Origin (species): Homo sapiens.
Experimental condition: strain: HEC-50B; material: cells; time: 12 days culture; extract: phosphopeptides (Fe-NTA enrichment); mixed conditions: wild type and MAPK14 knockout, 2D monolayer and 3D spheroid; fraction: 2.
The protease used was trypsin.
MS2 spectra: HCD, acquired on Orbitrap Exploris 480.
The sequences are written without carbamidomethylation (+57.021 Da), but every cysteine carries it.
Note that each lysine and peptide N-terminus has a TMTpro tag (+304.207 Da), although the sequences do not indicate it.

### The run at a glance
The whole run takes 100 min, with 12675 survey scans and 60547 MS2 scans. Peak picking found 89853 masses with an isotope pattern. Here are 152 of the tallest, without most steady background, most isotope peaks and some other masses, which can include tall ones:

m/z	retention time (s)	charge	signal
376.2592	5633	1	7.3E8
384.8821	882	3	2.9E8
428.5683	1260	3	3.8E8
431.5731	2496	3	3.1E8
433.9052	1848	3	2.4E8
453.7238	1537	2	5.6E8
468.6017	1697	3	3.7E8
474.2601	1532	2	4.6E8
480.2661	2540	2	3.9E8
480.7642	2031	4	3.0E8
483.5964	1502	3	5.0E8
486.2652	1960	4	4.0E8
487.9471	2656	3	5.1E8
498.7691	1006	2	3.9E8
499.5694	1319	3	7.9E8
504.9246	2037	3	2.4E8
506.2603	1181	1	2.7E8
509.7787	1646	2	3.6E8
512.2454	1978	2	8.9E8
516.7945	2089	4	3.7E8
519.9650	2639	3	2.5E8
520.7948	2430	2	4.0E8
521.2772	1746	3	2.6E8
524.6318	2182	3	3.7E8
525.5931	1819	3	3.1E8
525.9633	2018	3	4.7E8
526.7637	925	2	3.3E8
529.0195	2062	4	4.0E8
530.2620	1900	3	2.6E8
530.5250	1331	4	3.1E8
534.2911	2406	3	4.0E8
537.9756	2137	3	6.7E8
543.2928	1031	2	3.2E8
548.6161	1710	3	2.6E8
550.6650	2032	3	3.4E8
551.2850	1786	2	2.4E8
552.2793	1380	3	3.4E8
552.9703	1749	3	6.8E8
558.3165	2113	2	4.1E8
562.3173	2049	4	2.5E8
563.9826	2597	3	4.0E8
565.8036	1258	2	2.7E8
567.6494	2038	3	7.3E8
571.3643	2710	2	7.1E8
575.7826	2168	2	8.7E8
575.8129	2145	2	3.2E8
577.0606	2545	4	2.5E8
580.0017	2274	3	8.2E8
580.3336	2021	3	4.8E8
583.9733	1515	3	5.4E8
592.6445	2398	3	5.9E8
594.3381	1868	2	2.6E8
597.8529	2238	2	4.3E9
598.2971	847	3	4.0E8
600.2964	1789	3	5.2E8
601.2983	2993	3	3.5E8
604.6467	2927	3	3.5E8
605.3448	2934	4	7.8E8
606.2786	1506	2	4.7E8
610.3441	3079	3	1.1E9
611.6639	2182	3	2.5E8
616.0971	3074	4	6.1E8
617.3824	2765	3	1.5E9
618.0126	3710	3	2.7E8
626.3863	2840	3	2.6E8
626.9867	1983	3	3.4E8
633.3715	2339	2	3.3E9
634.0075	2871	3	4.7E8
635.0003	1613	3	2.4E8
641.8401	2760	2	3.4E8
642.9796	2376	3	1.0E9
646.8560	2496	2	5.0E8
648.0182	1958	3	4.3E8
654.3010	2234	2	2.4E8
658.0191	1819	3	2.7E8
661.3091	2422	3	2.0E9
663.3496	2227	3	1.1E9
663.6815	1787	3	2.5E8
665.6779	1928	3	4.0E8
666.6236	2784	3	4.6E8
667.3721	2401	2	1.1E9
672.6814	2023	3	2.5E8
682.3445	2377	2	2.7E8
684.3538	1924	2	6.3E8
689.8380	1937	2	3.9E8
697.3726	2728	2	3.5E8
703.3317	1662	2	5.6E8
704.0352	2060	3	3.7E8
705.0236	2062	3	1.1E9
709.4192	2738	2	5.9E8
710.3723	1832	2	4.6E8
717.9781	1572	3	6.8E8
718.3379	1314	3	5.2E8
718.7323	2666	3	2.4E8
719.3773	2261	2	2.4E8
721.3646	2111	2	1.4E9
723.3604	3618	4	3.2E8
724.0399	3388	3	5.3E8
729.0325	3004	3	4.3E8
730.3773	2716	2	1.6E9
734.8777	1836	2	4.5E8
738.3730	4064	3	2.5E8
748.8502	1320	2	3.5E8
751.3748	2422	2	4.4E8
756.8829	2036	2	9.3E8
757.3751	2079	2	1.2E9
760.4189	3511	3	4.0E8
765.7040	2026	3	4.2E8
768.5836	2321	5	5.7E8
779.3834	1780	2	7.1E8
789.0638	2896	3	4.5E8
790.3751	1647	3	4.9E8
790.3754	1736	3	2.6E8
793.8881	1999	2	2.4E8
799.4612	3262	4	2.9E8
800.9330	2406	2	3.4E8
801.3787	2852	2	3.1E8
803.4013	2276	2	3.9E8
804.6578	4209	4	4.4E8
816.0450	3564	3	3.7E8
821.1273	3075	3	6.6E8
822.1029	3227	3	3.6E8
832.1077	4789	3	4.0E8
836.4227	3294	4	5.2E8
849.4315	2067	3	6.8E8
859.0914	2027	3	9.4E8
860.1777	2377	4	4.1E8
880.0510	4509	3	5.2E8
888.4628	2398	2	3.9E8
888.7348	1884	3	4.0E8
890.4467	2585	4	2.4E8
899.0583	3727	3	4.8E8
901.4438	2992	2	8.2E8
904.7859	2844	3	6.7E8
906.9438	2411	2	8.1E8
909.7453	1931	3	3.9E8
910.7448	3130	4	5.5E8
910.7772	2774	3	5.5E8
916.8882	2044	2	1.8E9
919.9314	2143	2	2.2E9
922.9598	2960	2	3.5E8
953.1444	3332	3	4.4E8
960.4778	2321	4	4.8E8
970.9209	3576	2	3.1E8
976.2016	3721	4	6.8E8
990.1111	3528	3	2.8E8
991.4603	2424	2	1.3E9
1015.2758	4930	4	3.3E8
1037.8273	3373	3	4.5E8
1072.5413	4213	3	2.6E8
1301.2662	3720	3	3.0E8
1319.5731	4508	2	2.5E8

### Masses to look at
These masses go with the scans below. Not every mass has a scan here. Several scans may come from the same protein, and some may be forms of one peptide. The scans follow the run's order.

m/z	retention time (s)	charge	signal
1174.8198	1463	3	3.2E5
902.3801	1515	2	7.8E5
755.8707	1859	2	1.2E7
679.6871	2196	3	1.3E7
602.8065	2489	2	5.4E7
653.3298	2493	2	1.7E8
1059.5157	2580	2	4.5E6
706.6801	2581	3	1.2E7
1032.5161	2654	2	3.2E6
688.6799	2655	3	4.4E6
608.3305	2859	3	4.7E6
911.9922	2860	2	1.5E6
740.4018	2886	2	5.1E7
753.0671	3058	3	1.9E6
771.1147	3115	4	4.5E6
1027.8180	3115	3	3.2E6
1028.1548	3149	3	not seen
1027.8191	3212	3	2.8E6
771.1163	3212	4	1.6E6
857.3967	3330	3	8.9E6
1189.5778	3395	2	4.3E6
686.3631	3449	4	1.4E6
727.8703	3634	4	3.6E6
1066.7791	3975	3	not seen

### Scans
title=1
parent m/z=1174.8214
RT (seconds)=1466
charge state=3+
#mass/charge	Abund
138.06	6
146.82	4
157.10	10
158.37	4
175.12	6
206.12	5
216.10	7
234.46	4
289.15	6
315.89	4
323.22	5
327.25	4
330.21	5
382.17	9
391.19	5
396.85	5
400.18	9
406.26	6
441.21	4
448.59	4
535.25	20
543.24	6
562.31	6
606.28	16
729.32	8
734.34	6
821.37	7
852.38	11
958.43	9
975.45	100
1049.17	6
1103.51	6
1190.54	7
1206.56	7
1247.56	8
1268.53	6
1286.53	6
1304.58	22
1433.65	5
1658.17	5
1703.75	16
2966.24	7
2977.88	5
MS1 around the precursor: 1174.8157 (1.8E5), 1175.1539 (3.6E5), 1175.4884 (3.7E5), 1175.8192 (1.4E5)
Candidate sequences:
1. TSS[Phospho]GSSSSSST[Phospho]PSSQPSSQGGSQPGSQAGSSER | 10%
2. TS[Phospho]SGSSSSSST[Phospho]PSSQPSSQGGSQPGSQAGSSER | 10%
3. TSS[Phospho]GSSSSSSTPSS[Phospho]QPSSQGGSQPGSQAGSSER | 5%
4. TSS[Phospho]GSSSSSSTPS[Phospho]SQPSSQGGSQPGSQAGSSER | 5%
From: TRAF2 and NCK-interacting protein kinase (TNIK, Q9UKE5), if the peptide is right
Peak assignments (top candidate):
| m/z | ion |
|---|---|
| 175.12 | y1 |
| 216.10 | internal-SQ |
| 391.19 | y3 |
| 400.18 | internal-PSSQ |
| 406.26 | b1 |
| 441.21 | internal-PGSQA |
| 535.25 | y5 |
| 543.24 | y11-H2O 2+ |
| 562.31 | b3-H3PO4 |
| 606.28 | y6 |
| 734.34 | y7 |
| 821.37 | y8 |
| 852.38 | y18 2+ |
| 958.43 | y10-NH3 |
| 975.45 | y10 |
| 1103.51 | y11 |
| 1190.54 | y12 |
| 1247.56 | y13 |
| 1304.58 | y14 |
| 1703.75 | y18 |

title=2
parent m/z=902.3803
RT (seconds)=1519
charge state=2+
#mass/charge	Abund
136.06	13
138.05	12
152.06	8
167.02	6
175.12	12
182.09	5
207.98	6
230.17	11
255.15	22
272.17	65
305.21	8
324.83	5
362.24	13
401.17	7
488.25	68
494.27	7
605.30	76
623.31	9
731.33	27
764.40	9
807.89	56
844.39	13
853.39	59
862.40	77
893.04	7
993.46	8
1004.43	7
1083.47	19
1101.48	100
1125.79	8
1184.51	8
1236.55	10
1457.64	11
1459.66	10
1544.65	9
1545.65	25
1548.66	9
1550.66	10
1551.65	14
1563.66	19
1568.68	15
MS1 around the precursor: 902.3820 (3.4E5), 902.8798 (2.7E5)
Candidate sequences:
1. GCT[Phospho]PSGEGADSEPR | 98%
From: G-patch domain and KOW motifs-containing protein (GPKOW, Q92917)
Peak assignments:
| m/z | ion |
|---|---|
| 175.12 | y1 |
| 255.15 | y2-NH3 |
| 272.17 | y2 |
| 305.21 | intact tag |
| 362.24 | b1 |
| 488.25 | y4 |
| 494.27 | a2 |
| 605.30 | b3-H3PO4 |
| 731.33 | y7 |
| 853.39 | prec-H3PO4 2+ |
| 1004.43 | y10 |
| 1083.47 | y11-H2O |
| 1101.48 | y11 |
| 1184.51 | y12-H3PO4 |

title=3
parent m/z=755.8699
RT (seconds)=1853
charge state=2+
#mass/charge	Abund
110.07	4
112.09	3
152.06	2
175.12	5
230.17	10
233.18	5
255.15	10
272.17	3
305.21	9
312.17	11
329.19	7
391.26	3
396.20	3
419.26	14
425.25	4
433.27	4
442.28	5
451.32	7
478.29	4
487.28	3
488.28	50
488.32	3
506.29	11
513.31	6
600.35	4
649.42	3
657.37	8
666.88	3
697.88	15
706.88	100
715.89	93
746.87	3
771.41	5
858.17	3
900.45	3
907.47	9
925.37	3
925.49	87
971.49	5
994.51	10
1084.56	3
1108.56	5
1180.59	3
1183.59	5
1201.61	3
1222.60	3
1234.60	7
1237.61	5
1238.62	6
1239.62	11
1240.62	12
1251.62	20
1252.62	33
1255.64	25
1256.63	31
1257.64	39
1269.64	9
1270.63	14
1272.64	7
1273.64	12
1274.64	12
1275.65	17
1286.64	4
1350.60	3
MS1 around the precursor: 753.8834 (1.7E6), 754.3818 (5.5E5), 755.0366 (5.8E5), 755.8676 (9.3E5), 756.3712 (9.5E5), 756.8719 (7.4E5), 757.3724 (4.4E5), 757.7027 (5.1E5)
Candidate sequences:
1. NS[Phospho]PGNGSALGPR | 99%
From: TRAF2 and NCK-interacting protein kinase (TNIK, Q9UKE5)
Peak assignments:
| m/z | ion |
|---|---|
| 112.09 | immonium R-NH3 |
| 175.12 | y1 |
| 255.15 | y2-NH3 |
| 272.17 | y2 |
| 305.21 | intact tag |
| 312.17 | y3-NH3 |
| 329.19 | y3 |
| 391.26 | a1 |
| 419.26 | b1 |
| 425.25 | y4-NH3 |
| 442.28 | y4 |
| 488.28 | b2-H3PO4 |
| 513.31 | y5 |
| 600.35 | y6 |
| 657.37 | y7 |
| 706.88 | prec-H3PO4 2+ |
| 746.87 | prec-H2O 2+ |
| 771.41 | y8 |
| 900.45 | b7-H3PO4 |
| 907.47 | y10-H2O |
| 925.49 | y10 |
| 971.49 | b8-H3PO4 |
| 994.51 | y11-H3PO4 |
| 1084.56 | b9-H3PO4 |

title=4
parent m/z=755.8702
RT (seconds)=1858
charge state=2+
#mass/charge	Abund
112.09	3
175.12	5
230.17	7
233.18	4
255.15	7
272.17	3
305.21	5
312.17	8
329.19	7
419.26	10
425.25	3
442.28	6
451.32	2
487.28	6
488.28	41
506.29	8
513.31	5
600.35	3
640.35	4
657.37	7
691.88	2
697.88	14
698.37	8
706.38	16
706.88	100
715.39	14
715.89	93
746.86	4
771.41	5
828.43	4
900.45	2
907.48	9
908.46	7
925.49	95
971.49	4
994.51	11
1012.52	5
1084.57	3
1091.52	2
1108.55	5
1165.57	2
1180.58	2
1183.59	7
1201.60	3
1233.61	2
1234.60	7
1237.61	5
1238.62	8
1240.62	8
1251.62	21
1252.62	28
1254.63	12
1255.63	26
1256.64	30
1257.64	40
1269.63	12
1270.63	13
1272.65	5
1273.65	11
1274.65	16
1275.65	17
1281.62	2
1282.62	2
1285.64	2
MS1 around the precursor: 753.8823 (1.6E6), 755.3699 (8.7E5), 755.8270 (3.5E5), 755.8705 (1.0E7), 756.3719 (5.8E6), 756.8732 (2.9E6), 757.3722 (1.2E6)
Same precursor as scan 3 and at about the same time. The peaks in common include scan 3's y2, y3, y4, y5, y6, y7, y8 and y10.
Candidate sequences:
1. NS[Phospho]PGNGSALGPR | 99%
From: TRAF2 and NCK-interacting protein kinase (TNIK, Q9UKE5)
Peak assignments:
| m/z | ion |
|---|---|
| 112.09 | immonium R-NH3 |
| 175.12 | y1 |
| 255.15 | y2-NH3 |
| 272.17 | y2 |
| 305.21 | intact tag |
| 312.17 | y3-NH3 |
| 329.19 | y3 |
| 419.26 | b1 |
| 425.25 | y4-NH3 |
| 442.28 | y4 |
| 488.28 | b2-H3PO4 |
| 513.31 | y5 |
| 600.35 | y6 |
| 657.37 | y7 |
| 706.88 | prec-H3PO4 2+ |
| 746.86 | prec-H2O 2+ |
| 771.41 | y8 |
| 828.43 | y9 |
| 900.45 | b7-H3PO4 |
| 907.48 | y10-H2O |
| 908.46 | y10-NH3 |
| 925.49 | y10 |
| 971.49 | b8-H3PO4 |
| 994.51 | y11-H3PO4 |
| 1084.57 | b9-H3PO4 |

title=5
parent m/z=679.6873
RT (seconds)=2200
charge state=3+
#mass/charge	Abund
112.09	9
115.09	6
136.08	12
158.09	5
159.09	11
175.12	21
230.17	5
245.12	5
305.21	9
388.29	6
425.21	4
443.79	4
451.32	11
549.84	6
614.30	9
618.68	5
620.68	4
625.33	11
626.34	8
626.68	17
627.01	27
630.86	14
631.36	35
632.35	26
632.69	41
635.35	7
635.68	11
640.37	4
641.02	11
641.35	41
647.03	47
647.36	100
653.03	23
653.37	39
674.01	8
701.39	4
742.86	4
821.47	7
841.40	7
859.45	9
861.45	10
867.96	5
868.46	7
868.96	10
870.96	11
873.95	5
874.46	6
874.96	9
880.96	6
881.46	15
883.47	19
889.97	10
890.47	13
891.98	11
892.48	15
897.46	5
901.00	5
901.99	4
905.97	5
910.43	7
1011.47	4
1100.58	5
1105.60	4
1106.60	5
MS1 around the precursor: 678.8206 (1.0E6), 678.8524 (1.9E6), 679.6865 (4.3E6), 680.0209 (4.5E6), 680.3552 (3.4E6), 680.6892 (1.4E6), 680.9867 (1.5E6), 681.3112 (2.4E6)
Candidate sequences:
1. LRPTRTS[Phospho]SESIYSR | 75%
2. LRPTRT[Phospho]SSESIYSR | 10%
From: Actin-binding LIM protein 1 (ABLIM1, O14639)
Peak assignments (top candidate):
| m/z | ion |
|---|---|
| 112.09 | immonium R-NH3 |
| 136.08 | immonium Y |
| 158.09 | y1-NH3 |
| 175.12 | y1 |
| 245.12 | y2-NH3 |
| 305.21 | intact tag |
| 425.21 | y3 |
| 549.84 | b7-H3PO4 2+ |
| 625.33 | y5 |
| 647.03 | prec-H3PO4 3+ |
| 647.36 | prec-H3PO4 3+ isotope |
| 674.01 | prec-NH3 3+ |
| 701.39 | b10-H3PO4 2+ |
| 841.40 | y7 |
| 910.43 | y8-H3PO4 |
| 1011.47 | y9-H3PO4 |

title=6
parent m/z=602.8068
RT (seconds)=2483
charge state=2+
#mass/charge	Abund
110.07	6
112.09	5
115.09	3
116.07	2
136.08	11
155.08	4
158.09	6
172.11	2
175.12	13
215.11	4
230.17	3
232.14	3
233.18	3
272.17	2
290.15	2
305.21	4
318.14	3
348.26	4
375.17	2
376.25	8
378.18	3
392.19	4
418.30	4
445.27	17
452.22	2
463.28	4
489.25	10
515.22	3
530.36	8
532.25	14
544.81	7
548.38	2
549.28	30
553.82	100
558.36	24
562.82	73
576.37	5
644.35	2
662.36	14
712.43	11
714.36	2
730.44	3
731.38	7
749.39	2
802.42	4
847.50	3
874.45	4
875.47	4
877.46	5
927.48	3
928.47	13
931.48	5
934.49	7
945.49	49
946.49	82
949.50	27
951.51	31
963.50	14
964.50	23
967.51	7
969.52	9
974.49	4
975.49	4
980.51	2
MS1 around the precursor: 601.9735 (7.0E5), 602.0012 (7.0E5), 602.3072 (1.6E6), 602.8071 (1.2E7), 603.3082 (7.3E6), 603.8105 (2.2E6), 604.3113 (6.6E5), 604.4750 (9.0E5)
Candidate sequences:
1. AS[Phospho]LPGYGR | 99%
From: Actin-binding LIM protein 1 (ABLIM1, O14639)
Peak assignments:
| m/z | ion |
|---|---|
| 112.09 | immonium R-NH3 |
| 136.08 | immonium Y |
| 158.09 | y1-NH3 |
| 175.12 | y1 |
| 215.11 | y2-NH3 |
| 232.14 | y2 |
| 305.21 | intact tag |
| 318.14 | internal-PGY |
| 348.26 | a1 |
| 375.17 | internal-PGYG |
| 376.25 | b1 |
| 378.18 | y3-NH3 |
| 445.27 | b2-H3PO4 |
| 452.22 | y4 |
| 532.25 | y5-NH3 |
| 549.28 | y5 |
| 553.82 | prec-H3PO4 2+ |
| 558.36 | b3-H3PO4 |
| 662.36 | y6 |
| 712.43 | b5-H3PO4 |
| 731.38 | y7-H3PO4 |

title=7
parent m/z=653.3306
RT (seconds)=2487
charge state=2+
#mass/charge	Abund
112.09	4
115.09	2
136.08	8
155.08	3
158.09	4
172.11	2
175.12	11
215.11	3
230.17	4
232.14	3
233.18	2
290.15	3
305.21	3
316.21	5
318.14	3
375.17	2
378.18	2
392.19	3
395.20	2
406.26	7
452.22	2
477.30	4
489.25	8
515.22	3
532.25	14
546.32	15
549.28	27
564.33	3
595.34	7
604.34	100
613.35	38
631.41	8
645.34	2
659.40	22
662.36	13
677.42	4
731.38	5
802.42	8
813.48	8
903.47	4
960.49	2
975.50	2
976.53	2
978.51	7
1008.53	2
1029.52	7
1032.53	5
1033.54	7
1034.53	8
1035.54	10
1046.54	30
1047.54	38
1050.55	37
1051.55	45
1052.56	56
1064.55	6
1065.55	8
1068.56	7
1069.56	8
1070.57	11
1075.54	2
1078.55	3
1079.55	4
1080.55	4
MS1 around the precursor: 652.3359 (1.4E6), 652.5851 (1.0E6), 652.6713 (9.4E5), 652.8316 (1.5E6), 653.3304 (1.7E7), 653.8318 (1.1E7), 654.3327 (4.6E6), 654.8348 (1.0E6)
Relative to scan 6, this peptide measures about 101.05 Da heavier. Recurring here: scan 6's y1, y2, y4, y5 and y6. Shifted by that mass: scan 6's b1 to 477.30 (b2 here).
Candidate sequences:
1. TAS[Phospho]LPGYGR | 99%
From: Actin-binding LIM protein 1 (ABLIM1, O14639)
Peak assignments:
| m/z | ion |
|---|---|
| 112.09 | immonium R-NH3 |
| 136.08 | immonium Y |
| 158.09 | y1-NH3 |
| 175.12 | y1 |
| 215.11 | y2-NH3 |
| 232.14 | y2 |
| 305.21 | intact tag |
| 318.14 | internal-PGY |
| 375.17 | internal-PGYG |
| 378.18 | y3-NH3 |
| 395.20 | y3 |
| 406.26 | b1 |
| 452.22 | y4 |
| 477.30 | b2 |
| 532.25 | y5-NH3 |
| 546.32 | b3-H3PO4 |
| 549.28 | y5 |
| 604.34 | prec-H3PO4 2+ |
| 645.34 | y6-NH3 |
| 659.40 | b4-H3PO4 |
| 662.36 | y6 |
| 731.38 | y7-H3PO4 |
| 802.42 | y8-H3PO4 |
| 813.48 | b6-H3PO4 |

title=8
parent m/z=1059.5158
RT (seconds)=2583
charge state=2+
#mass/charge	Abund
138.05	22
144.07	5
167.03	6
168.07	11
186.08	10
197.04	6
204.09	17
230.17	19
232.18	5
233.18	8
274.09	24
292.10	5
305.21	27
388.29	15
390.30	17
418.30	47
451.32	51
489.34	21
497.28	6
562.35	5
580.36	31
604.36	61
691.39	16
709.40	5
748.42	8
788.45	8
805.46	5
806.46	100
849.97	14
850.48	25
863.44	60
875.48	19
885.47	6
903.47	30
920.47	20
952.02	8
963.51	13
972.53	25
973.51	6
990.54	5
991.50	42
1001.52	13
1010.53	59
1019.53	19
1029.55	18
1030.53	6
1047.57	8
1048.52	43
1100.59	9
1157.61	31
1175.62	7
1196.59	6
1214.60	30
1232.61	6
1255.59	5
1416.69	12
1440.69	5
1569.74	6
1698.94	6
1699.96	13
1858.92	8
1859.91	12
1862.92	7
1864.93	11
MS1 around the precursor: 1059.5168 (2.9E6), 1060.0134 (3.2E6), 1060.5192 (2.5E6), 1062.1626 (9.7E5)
Candidate sequences:
1. LADSGDGAGPS[Phospho]PEEK | 99%
From: G-patch domain and KOW motifs-containing protein (GPKOW, Q92917)
Peak assignments:
| m/z | ion |
|---|---|
| 305.21 | intact tag |
| 390.30 | a1 |
| 418.30 | b1 |
| 451.32 | y1 |
| 489.34 | b2 |
| 562.35 | y2-H2O |
| 580.36 | y2 |
| 604.36 | b3 |
| 691.39 | b4 |
| 709.40 | y3 |
| 748.42 | b5 |
| 788.45 | y4-H2O |
| 806.46 | y4 |
| 863.44 | b6 |
| 875.48 | y5-H3PO4 |
| 920.47 | b7 |
| 963.51 | a8 |
| 972.53 | y6-H3PO4 |
| 991.50 | b8 |
| 1010.53 | prec-H3PO4 2+ |
| 1029.55 | y7-H3PO4 |
| 1048.52 | b9 |
| 1100.59 | y8-H3PO4 |
| 1157.61 | y9-H3PO4 |
| 1214.60 | b11-H3PO4 |
| 1255.59 | y9 |
| 1416.69 | y12-H3PO4 |
| 1440.69 | b13-H3PO4 |
| 1569.74 | b14-H3PO4 |

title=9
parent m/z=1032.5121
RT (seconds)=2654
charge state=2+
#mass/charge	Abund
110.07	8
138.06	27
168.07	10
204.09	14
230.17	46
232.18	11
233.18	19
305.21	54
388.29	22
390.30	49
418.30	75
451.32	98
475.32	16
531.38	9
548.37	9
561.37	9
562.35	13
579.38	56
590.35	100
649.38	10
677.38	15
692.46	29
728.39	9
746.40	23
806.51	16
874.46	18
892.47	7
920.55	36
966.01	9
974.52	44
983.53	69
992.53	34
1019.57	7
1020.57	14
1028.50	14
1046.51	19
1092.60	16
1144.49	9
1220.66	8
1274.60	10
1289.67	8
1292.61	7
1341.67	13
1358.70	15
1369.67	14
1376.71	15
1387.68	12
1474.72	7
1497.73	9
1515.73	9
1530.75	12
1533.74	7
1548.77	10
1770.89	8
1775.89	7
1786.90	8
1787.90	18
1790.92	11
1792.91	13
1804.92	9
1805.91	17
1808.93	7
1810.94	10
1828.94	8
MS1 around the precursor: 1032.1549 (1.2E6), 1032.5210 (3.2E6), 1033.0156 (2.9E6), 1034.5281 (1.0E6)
Candidate sequences:
1. IGDSS[Phospho]QGDNNLQK | 99%
From: Ubiquitin-protein ligase E3A (UBE3A, Q05086)
Peak assignments:
| m/z | ion |
|---|---|
| 305.21 | intact tag |
| 390.30 | a1 |
| 418.30 | b1 |
| 451.32 | y1 |
| 475.32 | b2 |
| 561.37 | y2-H2O |
| 562.35 | a3 |
| 579.38 | y2 |
| 590.35 | b3 |
| 649.38 | a4 |
| 677.38 | b4 |
| 692.46 | y3 |
| 746.40 | b5-H3PO4 |
| 806.51 | y4 |
| 874.46 | b6-H3PO4 |
| 920.55 | y5 |
| 983.53 | prec-H3PO4 2+ |
| 1046.51 | b8-H3PO4 |
| 1092.60 | y7 |
| 1144.49 | b8 |
| 1220.66 | y8 |
| 1274.60 | b10-H3PO4 |
| 1289.67 | y9-H3PO4 |
| 1376.71 | y10-H3PO4 |
| 1515.73 | b12-H3PO4 |

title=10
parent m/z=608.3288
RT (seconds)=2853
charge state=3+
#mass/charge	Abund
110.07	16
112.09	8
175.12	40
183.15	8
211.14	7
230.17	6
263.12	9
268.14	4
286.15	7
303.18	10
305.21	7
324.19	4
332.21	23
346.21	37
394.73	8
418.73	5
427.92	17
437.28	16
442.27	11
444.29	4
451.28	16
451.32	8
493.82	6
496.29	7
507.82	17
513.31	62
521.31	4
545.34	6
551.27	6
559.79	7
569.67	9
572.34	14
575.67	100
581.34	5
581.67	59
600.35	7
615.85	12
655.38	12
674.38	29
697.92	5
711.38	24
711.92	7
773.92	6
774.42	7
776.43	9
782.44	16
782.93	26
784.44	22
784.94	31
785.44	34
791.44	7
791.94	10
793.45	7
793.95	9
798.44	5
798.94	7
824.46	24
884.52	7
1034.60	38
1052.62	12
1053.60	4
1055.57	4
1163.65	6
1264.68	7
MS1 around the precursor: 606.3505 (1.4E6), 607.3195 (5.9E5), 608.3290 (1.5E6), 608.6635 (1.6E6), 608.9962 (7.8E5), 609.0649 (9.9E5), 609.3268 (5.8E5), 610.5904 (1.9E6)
Candidate sequences:
1. RTEPILES[Phospho]PLQR | 99%
From: TRAF2 and NCK-interacting protein kinase (TNIK, Q9UKE5)
Peak assignments:
| m/z | ion |
|---|---|
| 112.09 | immonium R-NH3 |
| 175.12 | y1 |
| 183.15 | internal-PI-CO |
| 211.14 | internal-PI |
| 286.15 | y2-NH3 |
| 303.18 | y2 |
| 305.21 | intact tag |
| 346.21 | b3 2+ |
| 394.73 | b4 2+ |
| 442.27 | b5-H2O 2+ |
| 451.28 | b5 2+ |
| 496.29 | y4-NH3 |
| 507.82 | b6 2+ |
| 513.31 | y4 |
| 545.34 | b2-NH3 |
| 572.34 | b7 2+ |
| 575.67 | prec-H3PO4 3+ |
| 655.38 | b9-H3PO4 2+ |
| 674.38 | b3-NH3 |
| 711.38 | y6-H3PO4 |
| 711.92 | b10-H3PO4 2+ |
| 824.46 | y7-H3PO4 |
| 884.52 | b5-NH3 |
| 1034.60 | y9-H3PO4 |
| 1163.65 | y10-H3PO4 |
| 1264.68 | y11-H3PO4 |

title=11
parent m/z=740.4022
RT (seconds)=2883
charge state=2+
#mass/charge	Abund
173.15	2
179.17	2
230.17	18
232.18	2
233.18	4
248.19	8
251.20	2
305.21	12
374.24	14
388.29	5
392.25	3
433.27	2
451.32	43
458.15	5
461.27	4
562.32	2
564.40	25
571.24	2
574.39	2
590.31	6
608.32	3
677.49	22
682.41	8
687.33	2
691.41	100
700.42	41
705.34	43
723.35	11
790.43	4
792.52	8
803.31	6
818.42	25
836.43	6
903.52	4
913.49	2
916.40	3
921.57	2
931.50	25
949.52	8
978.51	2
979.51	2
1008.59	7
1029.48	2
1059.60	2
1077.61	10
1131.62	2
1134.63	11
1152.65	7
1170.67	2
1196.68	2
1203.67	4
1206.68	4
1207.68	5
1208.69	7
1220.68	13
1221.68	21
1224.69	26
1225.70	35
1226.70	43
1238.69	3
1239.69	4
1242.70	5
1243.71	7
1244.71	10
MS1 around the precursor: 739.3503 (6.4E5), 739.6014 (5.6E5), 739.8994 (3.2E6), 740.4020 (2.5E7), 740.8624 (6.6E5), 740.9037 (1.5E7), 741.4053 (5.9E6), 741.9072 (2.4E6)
Candidate sequences:
1. S[Phospho]SEDIIK | 75%
2. S[Phospho]SEDILK | 15%
3. SS[Phospho]EDIIK | 5%
From: Actin-binding LIM protein 1 (ABLIM1, O14639) (or a close relative)
Peak assignments (top candidate):
| m/z | ion |
|---|---|
| 305.21 | intact tag |
| 451.32 | y1 |
| 461.27 | b2-H3PO4 |
| 564.40 | y2 |
| 590.31 | b3-H3PO4 |
| 677.49 | y3 |
| 691.41 | prec-H3PO4 2+ |
| 705.34 | b4-H3PO4 |
| 792.52 | y4 |
| 803.31 | b4 |
| 818.42 | b5-H3PO4 |
| 916.40 | b5 |
| 931.50 | b6-H3PO4 |
| 1008.59 | y6 |
| 1029.48 | b6 |

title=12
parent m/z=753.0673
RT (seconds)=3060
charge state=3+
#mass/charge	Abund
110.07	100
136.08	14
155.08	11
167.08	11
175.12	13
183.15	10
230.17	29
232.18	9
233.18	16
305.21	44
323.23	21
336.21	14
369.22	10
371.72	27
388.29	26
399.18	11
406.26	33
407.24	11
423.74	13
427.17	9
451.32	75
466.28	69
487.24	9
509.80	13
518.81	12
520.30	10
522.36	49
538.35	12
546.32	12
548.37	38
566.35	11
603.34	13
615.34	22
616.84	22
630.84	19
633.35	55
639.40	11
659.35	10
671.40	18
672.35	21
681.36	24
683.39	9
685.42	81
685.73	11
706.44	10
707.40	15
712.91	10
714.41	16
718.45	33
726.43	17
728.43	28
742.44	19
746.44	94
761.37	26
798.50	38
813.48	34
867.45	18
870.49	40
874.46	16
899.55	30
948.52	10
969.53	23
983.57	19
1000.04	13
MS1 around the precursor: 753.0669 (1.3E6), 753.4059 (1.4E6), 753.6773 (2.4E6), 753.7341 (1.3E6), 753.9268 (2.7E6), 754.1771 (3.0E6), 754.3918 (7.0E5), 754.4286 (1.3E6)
Candidate sequences:
1. PGSSIPGS[Phospho]PGHTIYAK | 99%
From: Actin-binding LIM protein 1 (ABLIM1, O14639)
Peak assignments:
| m/z | ion |
|---|---|
| 110.07 | immonium H |
| 136.08 | immonium Y |
| 155.08 | internal-PG |
| 305.21 | intact tag |
| 451.32 | y1 |
| 509.80 | y6-H2O 2+ |
| 518.81 | y6 2+ |
| 522.36 | y2 |
| 546.32 | b3 |
| 615.34 | b4-H2O |
| 630.84 | b11-H3PO4 2+ |
| 633.35 | b4 |
| 681.36 | b12-H3PO4 2+ |
| 685.42 | y3 |
| 707.40 | y11-H3PO4 2+ |
| 718.45 | a5 |
| 728.43 | b5-H2O |
| 746.44 | b5 |
| 798.50 | y4 |
| 899.55 | y5 |
| 969.53 | b8-H3PO4 |

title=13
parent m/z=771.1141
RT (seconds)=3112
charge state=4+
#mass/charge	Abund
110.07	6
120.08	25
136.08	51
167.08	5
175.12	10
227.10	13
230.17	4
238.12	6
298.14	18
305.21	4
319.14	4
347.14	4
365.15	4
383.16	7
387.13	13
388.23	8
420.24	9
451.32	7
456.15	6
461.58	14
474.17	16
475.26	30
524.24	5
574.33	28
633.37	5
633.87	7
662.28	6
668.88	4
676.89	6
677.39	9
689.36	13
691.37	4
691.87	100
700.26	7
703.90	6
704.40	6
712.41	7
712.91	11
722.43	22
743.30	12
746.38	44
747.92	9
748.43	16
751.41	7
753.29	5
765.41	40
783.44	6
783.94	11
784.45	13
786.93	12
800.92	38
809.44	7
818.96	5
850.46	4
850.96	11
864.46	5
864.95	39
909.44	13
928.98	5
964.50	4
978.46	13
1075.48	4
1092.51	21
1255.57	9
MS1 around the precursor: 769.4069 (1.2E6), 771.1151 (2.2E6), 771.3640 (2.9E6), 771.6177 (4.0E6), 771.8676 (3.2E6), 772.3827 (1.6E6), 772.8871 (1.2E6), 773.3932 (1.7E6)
Candidate sequences:
1. N[Deamidated]GLHRPVSTDFAQYNS[Phospho]YGDVSGGVR | 90%
From: Actin-binding LIM protein 1 (ABLIM1, O14639)
Peak assignments:
| m/z | ion |
|---|---|
| 110.07 | immonium H |
| 120.08 | immonium F |
| 136.08 | immonium Y |
| 175.12 | y1 |
| 305.21 | intact tag |
| 388.23 | y4 |
| 420.24 | b1 |
| 461.58 | b10 3+ |
| 475.26 | y5 |
| 574.33 | y6 |
| 689.36 | y7 |
| 691.87 | b10 2+ |
| 746.38 | y8 |
| 765.41 | b11 2+ |
| 800.92 | b12 2+ |
| 864.95 | b13 2+ |
| 909.44 | y9 |
| 978.46 | y10-H3PO4 |
| 1092.51 | y11-H3PO4 |
| 1255.57 | y12-H3PO4 |

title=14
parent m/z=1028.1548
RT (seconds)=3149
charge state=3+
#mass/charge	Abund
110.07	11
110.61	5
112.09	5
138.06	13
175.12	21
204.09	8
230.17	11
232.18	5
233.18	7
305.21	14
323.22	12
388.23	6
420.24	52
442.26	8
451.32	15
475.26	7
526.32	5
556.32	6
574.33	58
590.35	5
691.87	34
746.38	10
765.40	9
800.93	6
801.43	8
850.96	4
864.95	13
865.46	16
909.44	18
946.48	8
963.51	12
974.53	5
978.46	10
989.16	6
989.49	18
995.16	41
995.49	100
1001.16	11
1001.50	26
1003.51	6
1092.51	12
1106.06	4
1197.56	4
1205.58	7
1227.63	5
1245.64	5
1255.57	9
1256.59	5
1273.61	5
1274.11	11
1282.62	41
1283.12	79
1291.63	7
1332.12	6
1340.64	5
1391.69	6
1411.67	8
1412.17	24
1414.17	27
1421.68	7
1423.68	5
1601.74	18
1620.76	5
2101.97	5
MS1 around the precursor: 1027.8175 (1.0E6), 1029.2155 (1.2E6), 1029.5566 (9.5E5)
Candidate sequences:
1. N[Deamidated]GLHRPVS[Phospho]TDFAQYNSYGDVSGGVR at M+1 | 90%
From: Actin-binding LIM protein 1 (ABLIM1, O14639)
Peak assignments:
| m/z | ion |
|---|---|
| 110.07 | immonium H |
| 112.09 | immonium R-NH3 |
| 175.12 | y1 |
| 305.21 | intact tag |
| 388.23 | y4 |
| 420.24 | b1 |
| 442.26 | b5 2+ |
| 475.26 | y5 |
| 556.32 | y6-H2O |
| 574.33 | y6 |
| 590.35 | b3 |
| 746.38 | y8 |
| 909.44 | y9 |
| 978.46 | y10-H2O |
| 995.16 | prec-H3PO4 3+ |
| 995.49 | prec-H3PO4 3+ isotope |
| 1092.51 | y11-H2O |
| 1197.56 | y22-H3PO4 2+ |
| 1205.58 | b19-H3PO4 2+ |
| 1255.57 | y12-H2O |
| 1282.62 | y24-H3PO4 2+ |
| 1283.12 | y24-H3PO4 2+ isotope |
| 1601.74 | y15-H2O |

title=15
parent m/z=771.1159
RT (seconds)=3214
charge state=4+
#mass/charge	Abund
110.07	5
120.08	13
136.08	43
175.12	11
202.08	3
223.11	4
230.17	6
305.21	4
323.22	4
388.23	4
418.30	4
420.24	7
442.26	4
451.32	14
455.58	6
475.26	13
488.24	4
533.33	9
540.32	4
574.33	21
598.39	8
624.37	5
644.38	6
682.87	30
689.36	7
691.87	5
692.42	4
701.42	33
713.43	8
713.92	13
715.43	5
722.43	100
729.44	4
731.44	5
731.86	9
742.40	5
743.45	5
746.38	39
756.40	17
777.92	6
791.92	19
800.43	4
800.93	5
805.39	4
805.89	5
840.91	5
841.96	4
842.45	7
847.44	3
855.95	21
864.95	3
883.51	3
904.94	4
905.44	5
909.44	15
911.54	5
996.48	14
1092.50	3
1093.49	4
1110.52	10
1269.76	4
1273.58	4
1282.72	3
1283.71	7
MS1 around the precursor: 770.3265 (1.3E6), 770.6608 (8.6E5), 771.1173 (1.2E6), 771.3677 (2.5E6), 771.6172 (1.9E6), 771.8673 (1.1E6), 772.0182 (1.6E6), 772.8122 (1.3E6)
The same precursor as scan 13, but 2 min later. A modification may sit on another residue here, which would move the fragments between the two sites. Recurring here: that scan's b1, y1, y4, y5, y6, y7, y8 and y9.
Candidate sequences:
1. N[Deamidated]GLHRPVS[Phospho]TDFAQYNSYGDVSGGVR | 90%
From: Actin-binding LIM protein 1 (ABLIM1, O14639)
Peak assignments:
| m/z | ion |
|---|---|
| 110.07 | immonium H |
| 120.08 | immonium F |
| 136.08 | immonium Y |
| 175.12 | y1 |
| 202.08 | internal-NS |
| 305.21 | intact tag |
| 388.23 | y4 |
| 420.24 | b1 |
| 442.26 | b5 2+ |
| 475.26 | y5 |
| 488.24 | b10 3+ |
| 540.32 | b7 2+ |
| 574.33 | y6 |
| 682.87 | b10-H3PO4 2+ |
| 689.36 | y7 |
| 731.86 | b10 2+ |
| 746.38 | y8 |
| 756.40 | b11-H3PO4 2+ |
| 791.92 | b12-H3PO4 2+ |
| 805.39 | b11 2+ |
| 805.89 | b11 2+ isotope |
| 840.91 | b12 2+ |
| 855.95 | b13-H3PO4 2+ |
| 883.51 | b5 |
| 904.94 | b13 2+ |
| 905.44 | b13 2+ isotope |
| 909.44 | y9 |
| 996.48 | y10 |
| 1092.50 | y11-H2O |
| 1093.49 | y11-NH3 |
| 1110.52 | y11 |
| 1273.58 | y12 |

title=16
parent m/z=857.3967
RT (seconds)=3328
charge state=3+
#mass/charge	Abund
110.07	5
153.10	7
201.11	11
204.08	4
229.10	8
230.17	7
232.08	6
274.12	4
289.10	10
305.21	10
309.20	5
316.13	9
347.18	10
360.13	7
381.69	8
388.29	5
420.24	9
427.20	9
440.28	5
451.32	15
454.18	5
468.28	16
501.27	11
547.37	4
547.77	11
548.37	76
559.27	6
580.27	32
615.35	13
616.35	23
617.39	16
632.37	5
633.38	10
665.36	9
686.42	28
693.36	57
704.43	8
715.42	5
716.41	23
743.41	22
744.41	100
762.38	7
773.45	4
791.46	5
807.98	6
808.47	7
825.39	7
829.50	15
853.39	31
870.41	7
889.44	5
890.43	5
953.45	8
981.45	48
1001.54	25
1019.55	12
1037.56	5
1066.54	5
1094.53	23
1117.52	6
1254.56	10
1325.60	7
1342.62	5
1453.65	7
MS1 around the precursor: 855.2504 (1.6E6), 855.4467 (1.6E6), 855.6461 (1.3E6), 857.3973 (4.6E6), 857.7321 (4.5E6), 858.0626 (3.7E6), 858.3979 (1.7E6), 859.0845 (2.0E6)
Candidate sequences:
1. DCLCQLCAQPMSSS[Phospho]PK | 98%
From: Actin-binding LIM protein 1 (ABLIM1, O14639)
Peak assignments:
| m/z | ion |
|---|---|
| 201.11 | internal-PM-CO |
| 204.08 | internal-CA-CO |
| 229.10 | internal-PM |
| 232.08 | internal-CA |
| 274.12 | internal-CL |
| 289.10 | internal-CQ |
| 305.21 | intact tag |
| 309.20 | y3-H3PO4 2+ |
| 316.13 | internal-PMS |
| 360.13 | internal-CAQ |
| 420.24 | b1 |
| 451.32 | y1 |
| 548.37 | y2 |
| 559.27 | y7 2+ |
| 580.27 | b2 |
| 617.39 | y3-H3PO4 |
| 665.36 | a3 |
| 693.36 | b3 |
| 704.43 | y4-H3PO4 |
| 791.46 | y5-H3PO4 |
| 825.39 | a4 |
| 853.39 | b4 |
| 889.44 | y5 |
| 890.43 | y13-H3PO4 2+ |
| 953.45 | a5 |
| 981.45 | b5 |
| 1019.55 | y7-H3PO4 |
| 1066.54 | a6 |
| 1094.53 | b6 |
| 1117.52 | y7 |
| 1254.56 | b7 |
| 1325.60 | b8 |
| 1453.65 | b9 |

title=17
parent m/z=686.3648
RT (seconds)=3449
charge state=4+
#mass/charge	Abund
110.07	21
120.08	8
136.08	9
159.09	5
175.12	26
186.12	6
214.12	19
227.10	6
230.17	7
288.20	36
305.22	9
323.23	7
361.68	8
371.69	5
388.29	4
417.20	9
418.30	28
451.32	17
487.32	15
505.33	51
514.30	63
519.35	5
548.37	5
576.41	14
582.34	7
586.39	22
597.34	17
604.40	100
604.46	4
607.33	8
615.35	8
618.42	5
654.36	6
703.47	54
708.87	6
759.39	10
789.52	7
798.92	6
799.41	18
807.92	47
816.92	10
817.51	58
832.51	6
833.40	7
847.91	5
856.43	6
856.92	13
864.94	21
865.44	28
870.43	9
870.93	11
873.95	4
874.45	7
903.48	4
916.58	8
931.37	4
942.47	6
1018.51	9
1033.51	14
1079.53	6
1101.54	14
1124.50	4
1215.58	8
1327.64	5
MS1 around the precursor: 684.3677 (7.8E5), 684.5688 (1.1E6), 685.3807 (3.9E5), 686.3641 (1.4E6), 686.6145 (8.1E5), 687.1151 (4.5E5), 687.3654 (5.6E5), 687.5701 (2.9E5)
Candidate sequences:
1. ISVVNVNPTNIRPHSDT[Phospho]PEIR | 55%
2. ISVVNVNPTNIRPHS[Phospho]DTPEIR | 40%
From: TRAF2 and NCK-interacting protein kinase (TNIK, Q9UKE5)
Peak assignments (top candidate):
| m/z | ion |
|---|---|
| 110.07 | immonium H |
| 175.12 | y1 |
| 186.12 | internal-VN-CO |
| 214.12 | internal-VN |
| 227.10 | internal-PE |
| 288.20 | y2 |
| 305.22 | intact tag |
| 418.30 | b1 |
| 487.32 | b2-H2O |
| 505.33 | b2 |
| 514.30 | y4 |
| 576.41 | a3 |
| 582.34 | internal-PTNIR |
| 586.39 | b3-H2O |
| 597.34 | y5-H3PO4 |
| 604.40 | b3 |
| 703.47 | b4 |
| 708.87 | y12-H3PO4 2+ |
| 759.39 | y13-H3PO4 2+ |
| 789.52 | a5 |
| 807.92 | y14-H3PO4 2+ |
| 817.51 | b5 |
| 856.92 | y14 2+ |
| 864.94 | y15-H3PO4 2+ |
| 865.44 | y15-H3PO4 2+ isotope |
| 916.58 | b6 |
| 1033.51 | y9-H3PO4 |

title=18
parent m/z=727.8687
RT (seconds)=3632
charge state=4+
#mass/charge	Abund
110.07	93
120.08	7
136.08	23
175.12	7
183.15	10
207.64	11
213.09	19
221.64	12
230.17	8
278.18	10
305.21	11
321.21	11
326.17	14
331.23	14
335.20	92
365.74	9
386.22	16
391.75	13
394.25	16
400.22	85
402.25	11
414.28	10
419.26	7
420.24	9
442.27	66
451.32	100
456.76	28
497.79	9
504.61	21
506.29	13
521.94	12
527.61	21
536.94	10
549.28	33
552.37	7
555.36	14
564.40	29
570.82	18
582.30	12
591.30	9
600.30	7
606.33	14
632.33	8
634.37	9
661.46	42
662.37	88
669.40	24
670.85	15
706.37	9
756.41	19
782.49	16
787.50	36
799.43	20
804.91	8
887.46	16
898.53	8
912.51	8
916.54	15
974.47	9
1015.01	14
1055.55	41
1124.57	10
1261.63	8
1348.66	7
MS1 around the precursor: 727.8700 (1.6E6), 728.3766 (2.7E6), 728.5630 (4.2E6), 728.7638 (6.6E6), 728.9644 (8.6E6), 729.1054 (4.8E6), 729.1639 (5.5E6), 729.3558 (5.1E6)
Candidate sequences:
1. HINLPDLVQQSHS[Phospho]PAGTPTEGLGR | 90%
From: TRAF2 and NCK-interacting protein kinase (TNIK, Q9UKE5)
Peak assignments:
| m/z | ion |
|---|---|
| 110.07 | immonium H |
| 175.12 | y1 |
| 221.64 | b1 2+ |
| 278.18 | b2 2+ |
| 305.21 | intact tag |
| 326.17 | internal-LPD |
| 335.20 | b3 2+ |
| 391.75 | b4 2+ |
| 402.25 | y4 |
| 414.28 | a1 |
| 442.27 | b1 |
| 497.79 | b6 2+ |
| 555.36 | b2 |
| 632.33 | y6 |
| 669.40 | b3 |
| 782.49 | b4 |
| 887.46 | y9 |
| 1015.01 | y20-H3PO4 2+ |
| 1055.55 | y11 |
| 1124.57 | y12-H3PO4 |
| 1261.63 | y13-H3PO4 |
| 1348.66 | y14-H3PO4 |

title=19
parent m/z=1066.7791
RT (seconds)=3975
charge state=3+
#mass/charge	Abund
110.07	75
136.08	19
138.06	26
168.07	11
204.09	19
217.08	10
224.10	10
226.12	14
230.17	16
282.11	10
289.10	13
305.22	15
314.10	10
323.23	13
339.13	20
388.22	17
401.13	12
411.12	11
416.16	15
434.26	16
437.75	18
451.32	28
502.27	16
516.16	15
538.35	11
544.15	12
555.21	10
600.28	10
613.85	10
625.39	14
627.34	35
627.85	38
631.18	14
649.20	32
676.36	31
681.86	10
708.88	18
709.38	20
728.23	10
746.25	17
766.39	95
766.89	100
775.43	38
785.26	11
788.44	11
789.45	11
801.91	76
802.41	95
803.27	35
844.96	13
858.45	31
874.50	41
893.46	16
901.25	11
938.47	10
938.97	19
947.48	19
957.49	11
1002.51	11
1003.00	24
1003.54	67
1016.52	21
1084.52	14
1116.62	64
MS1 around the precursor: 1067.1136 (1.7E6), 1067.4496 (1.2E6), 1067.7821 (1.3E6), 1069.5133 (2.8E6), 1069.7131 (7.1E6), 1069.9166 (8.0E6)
Candidate sequences:
1. ENQVVELHYDAICQYMGPS[Phospho]DTDDD | 65%
2. ENQVVELHYDAICQYMGPSDT[Phospho]DDD | 30%
From: G-patch domain and KOW motifs-containing protein (GPKOW, Q92917)
Peak assignments (top candidate):
| m/z | ion |
|---|---|
| 110.07 | immonium H |
| 136.08 | immonium Y |
| 217.08 | internal-DT |
| 289.10 | internal-CQ |
| 305.22 | intact tag |
| 416.16 | internal-HYD |
| 434.26 | b1 |
| 627.34 | b8 2+ |
| 627.85 | b8 2+ isotope |
| 649.20 | y6-H3PO4 |
| 676.36 | b3 |
| 708.88 | b9 2+ |
| 709.38 | b9 2+ isotope |
| 746.25 | y7-H3PO4 |
| 766.39 | b10 2+ |
| 766.89 | b10 2+ isotope |
| 775.43 | b4 |
| 801.91 | b11 2+ |
| 802.41 | b11 2+ isotope |
| 803.27 | y8-H3PO4 |
| 858.45 | b12 2+ |
| 874.50 | b5 |
| 901.25 | y8 |
| 938.47 | b13 2+ |
| 938.97 | b13 2+ isotope |
| 1003.54 | b6 |
| 1116.62 | b7 |

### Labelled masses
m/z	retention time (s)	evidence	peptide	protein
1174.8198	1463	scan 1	TSS[Phospho]GSSSSSST[Phospho]PSSQPSSQGGSQPGSQAGSSER (only a guess)	TNIK, if the peptide is right
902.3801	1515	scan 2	GCT[Phospho]PSGEGADSEPR	GPKOW
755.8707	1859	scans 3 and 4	NS[Phospho]PGNGSALGPR	TNIK
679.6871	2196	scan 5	LRPTRTS[Phospho]SESIYSR (site uncertain)	ABLIM1
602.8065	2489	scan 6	AS[Phospho]LPGYGR	ABLIM1
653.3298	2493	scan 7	TAS[Phospho]LPGYGR	ABLIM1
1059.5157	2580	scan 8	LADSGDGAGPS[Phospho]PEEK	GPKOW
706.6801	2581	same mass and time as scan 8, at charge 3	LADSGDGAGPS[Phospho]PEEK	GPKOW
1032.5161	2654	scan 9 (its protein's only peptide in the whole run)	IGDSS[Phospho]QGDNNLQK	UBE3A (rests on one peptide)
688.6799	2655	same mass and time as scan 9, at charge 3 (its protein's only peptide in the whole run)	IGDSS[Phospho]QGDNNLQK	UBE3A (rests on one peptide)
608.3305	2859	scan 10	RTEPILES[Phospho]PLQR	TNIK
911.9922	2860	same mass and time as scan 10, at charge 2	RTEPILES[Phospho]PLQR	TNIK
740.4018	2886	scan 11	S[Phospho]SEDIIK (site uncertain)	ABLIM1 (or a close relative)
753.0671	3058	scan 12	PGSSIPGS[Phospho]PGHTIYAK	ABLIM1
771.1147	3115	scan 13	N[Deamidated]GLHRPVSTDFAQYNS[Phospho]YGDVSGGVR	ABLIM1
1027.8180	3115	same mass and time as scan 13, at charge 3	N[Deamidated]GLHRPVSTDFAQYNS[Phospho]YGDVSGGVR	ABLIM1
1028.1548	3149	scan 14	N[Deamidated]GLHRPVS[Phospho]TDFAQYNSYGDVSGGVR at M+1	ABLIM1
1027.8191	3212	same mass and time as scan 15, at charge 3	N[Deamidated]GLHRPVS[Phospho]TDFAQYNSYGDVSGGVR	ABLIM1
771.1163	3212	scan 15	N[Deamidated]GLHRPVS[Phospho]TDFAQYNSYGDVSGGVR	ABLIM1
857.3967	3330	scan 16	DCLCQLCAQPMSSS[Phospho]PK	ABLIM1
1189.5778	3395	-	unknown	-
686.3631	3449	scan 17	ISVVNVNPTNIRPHSDT[Phospho]PEIR (site uncertain)	TNIK
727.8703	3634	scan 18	HINLPDLVQQSHS[Phospho]PAGTPTEGLGR	TNIK
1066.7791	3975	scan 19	ENQVVELHYDAICQYMGPS[Phospho]DTDDD (site uncertain)	GPKOW

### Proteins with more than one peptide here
- Scans 2, 8 and 19: 3 peptides of G-patch domain and KOW motifs-containing protein (GPKOW, Q92917). These scans cover residues 32-46, 136-149 and 453-476 of its 476 residues.
- Scans 3, 4, 10, 17 and 18: 4 peptides of TRAF2 and NCK-interacting protein kinase (TNIK, Q9UKE5). These scans cover residues 687-698, 713-724, 926-949 and 1020-1040 of its 1360 residues. Scan 1 may belong here too.
- Scans 5, 6, 7, 11, 12, 13, 14, 15 and 16: 7 peptides of Actin-binding LIM protein 1 (ABLIM1, O14639). These scans cover residues 203-218, 346-375, 540-546 and 653-686 of its 778 residues. 1 of the peptides could also come from a close relative.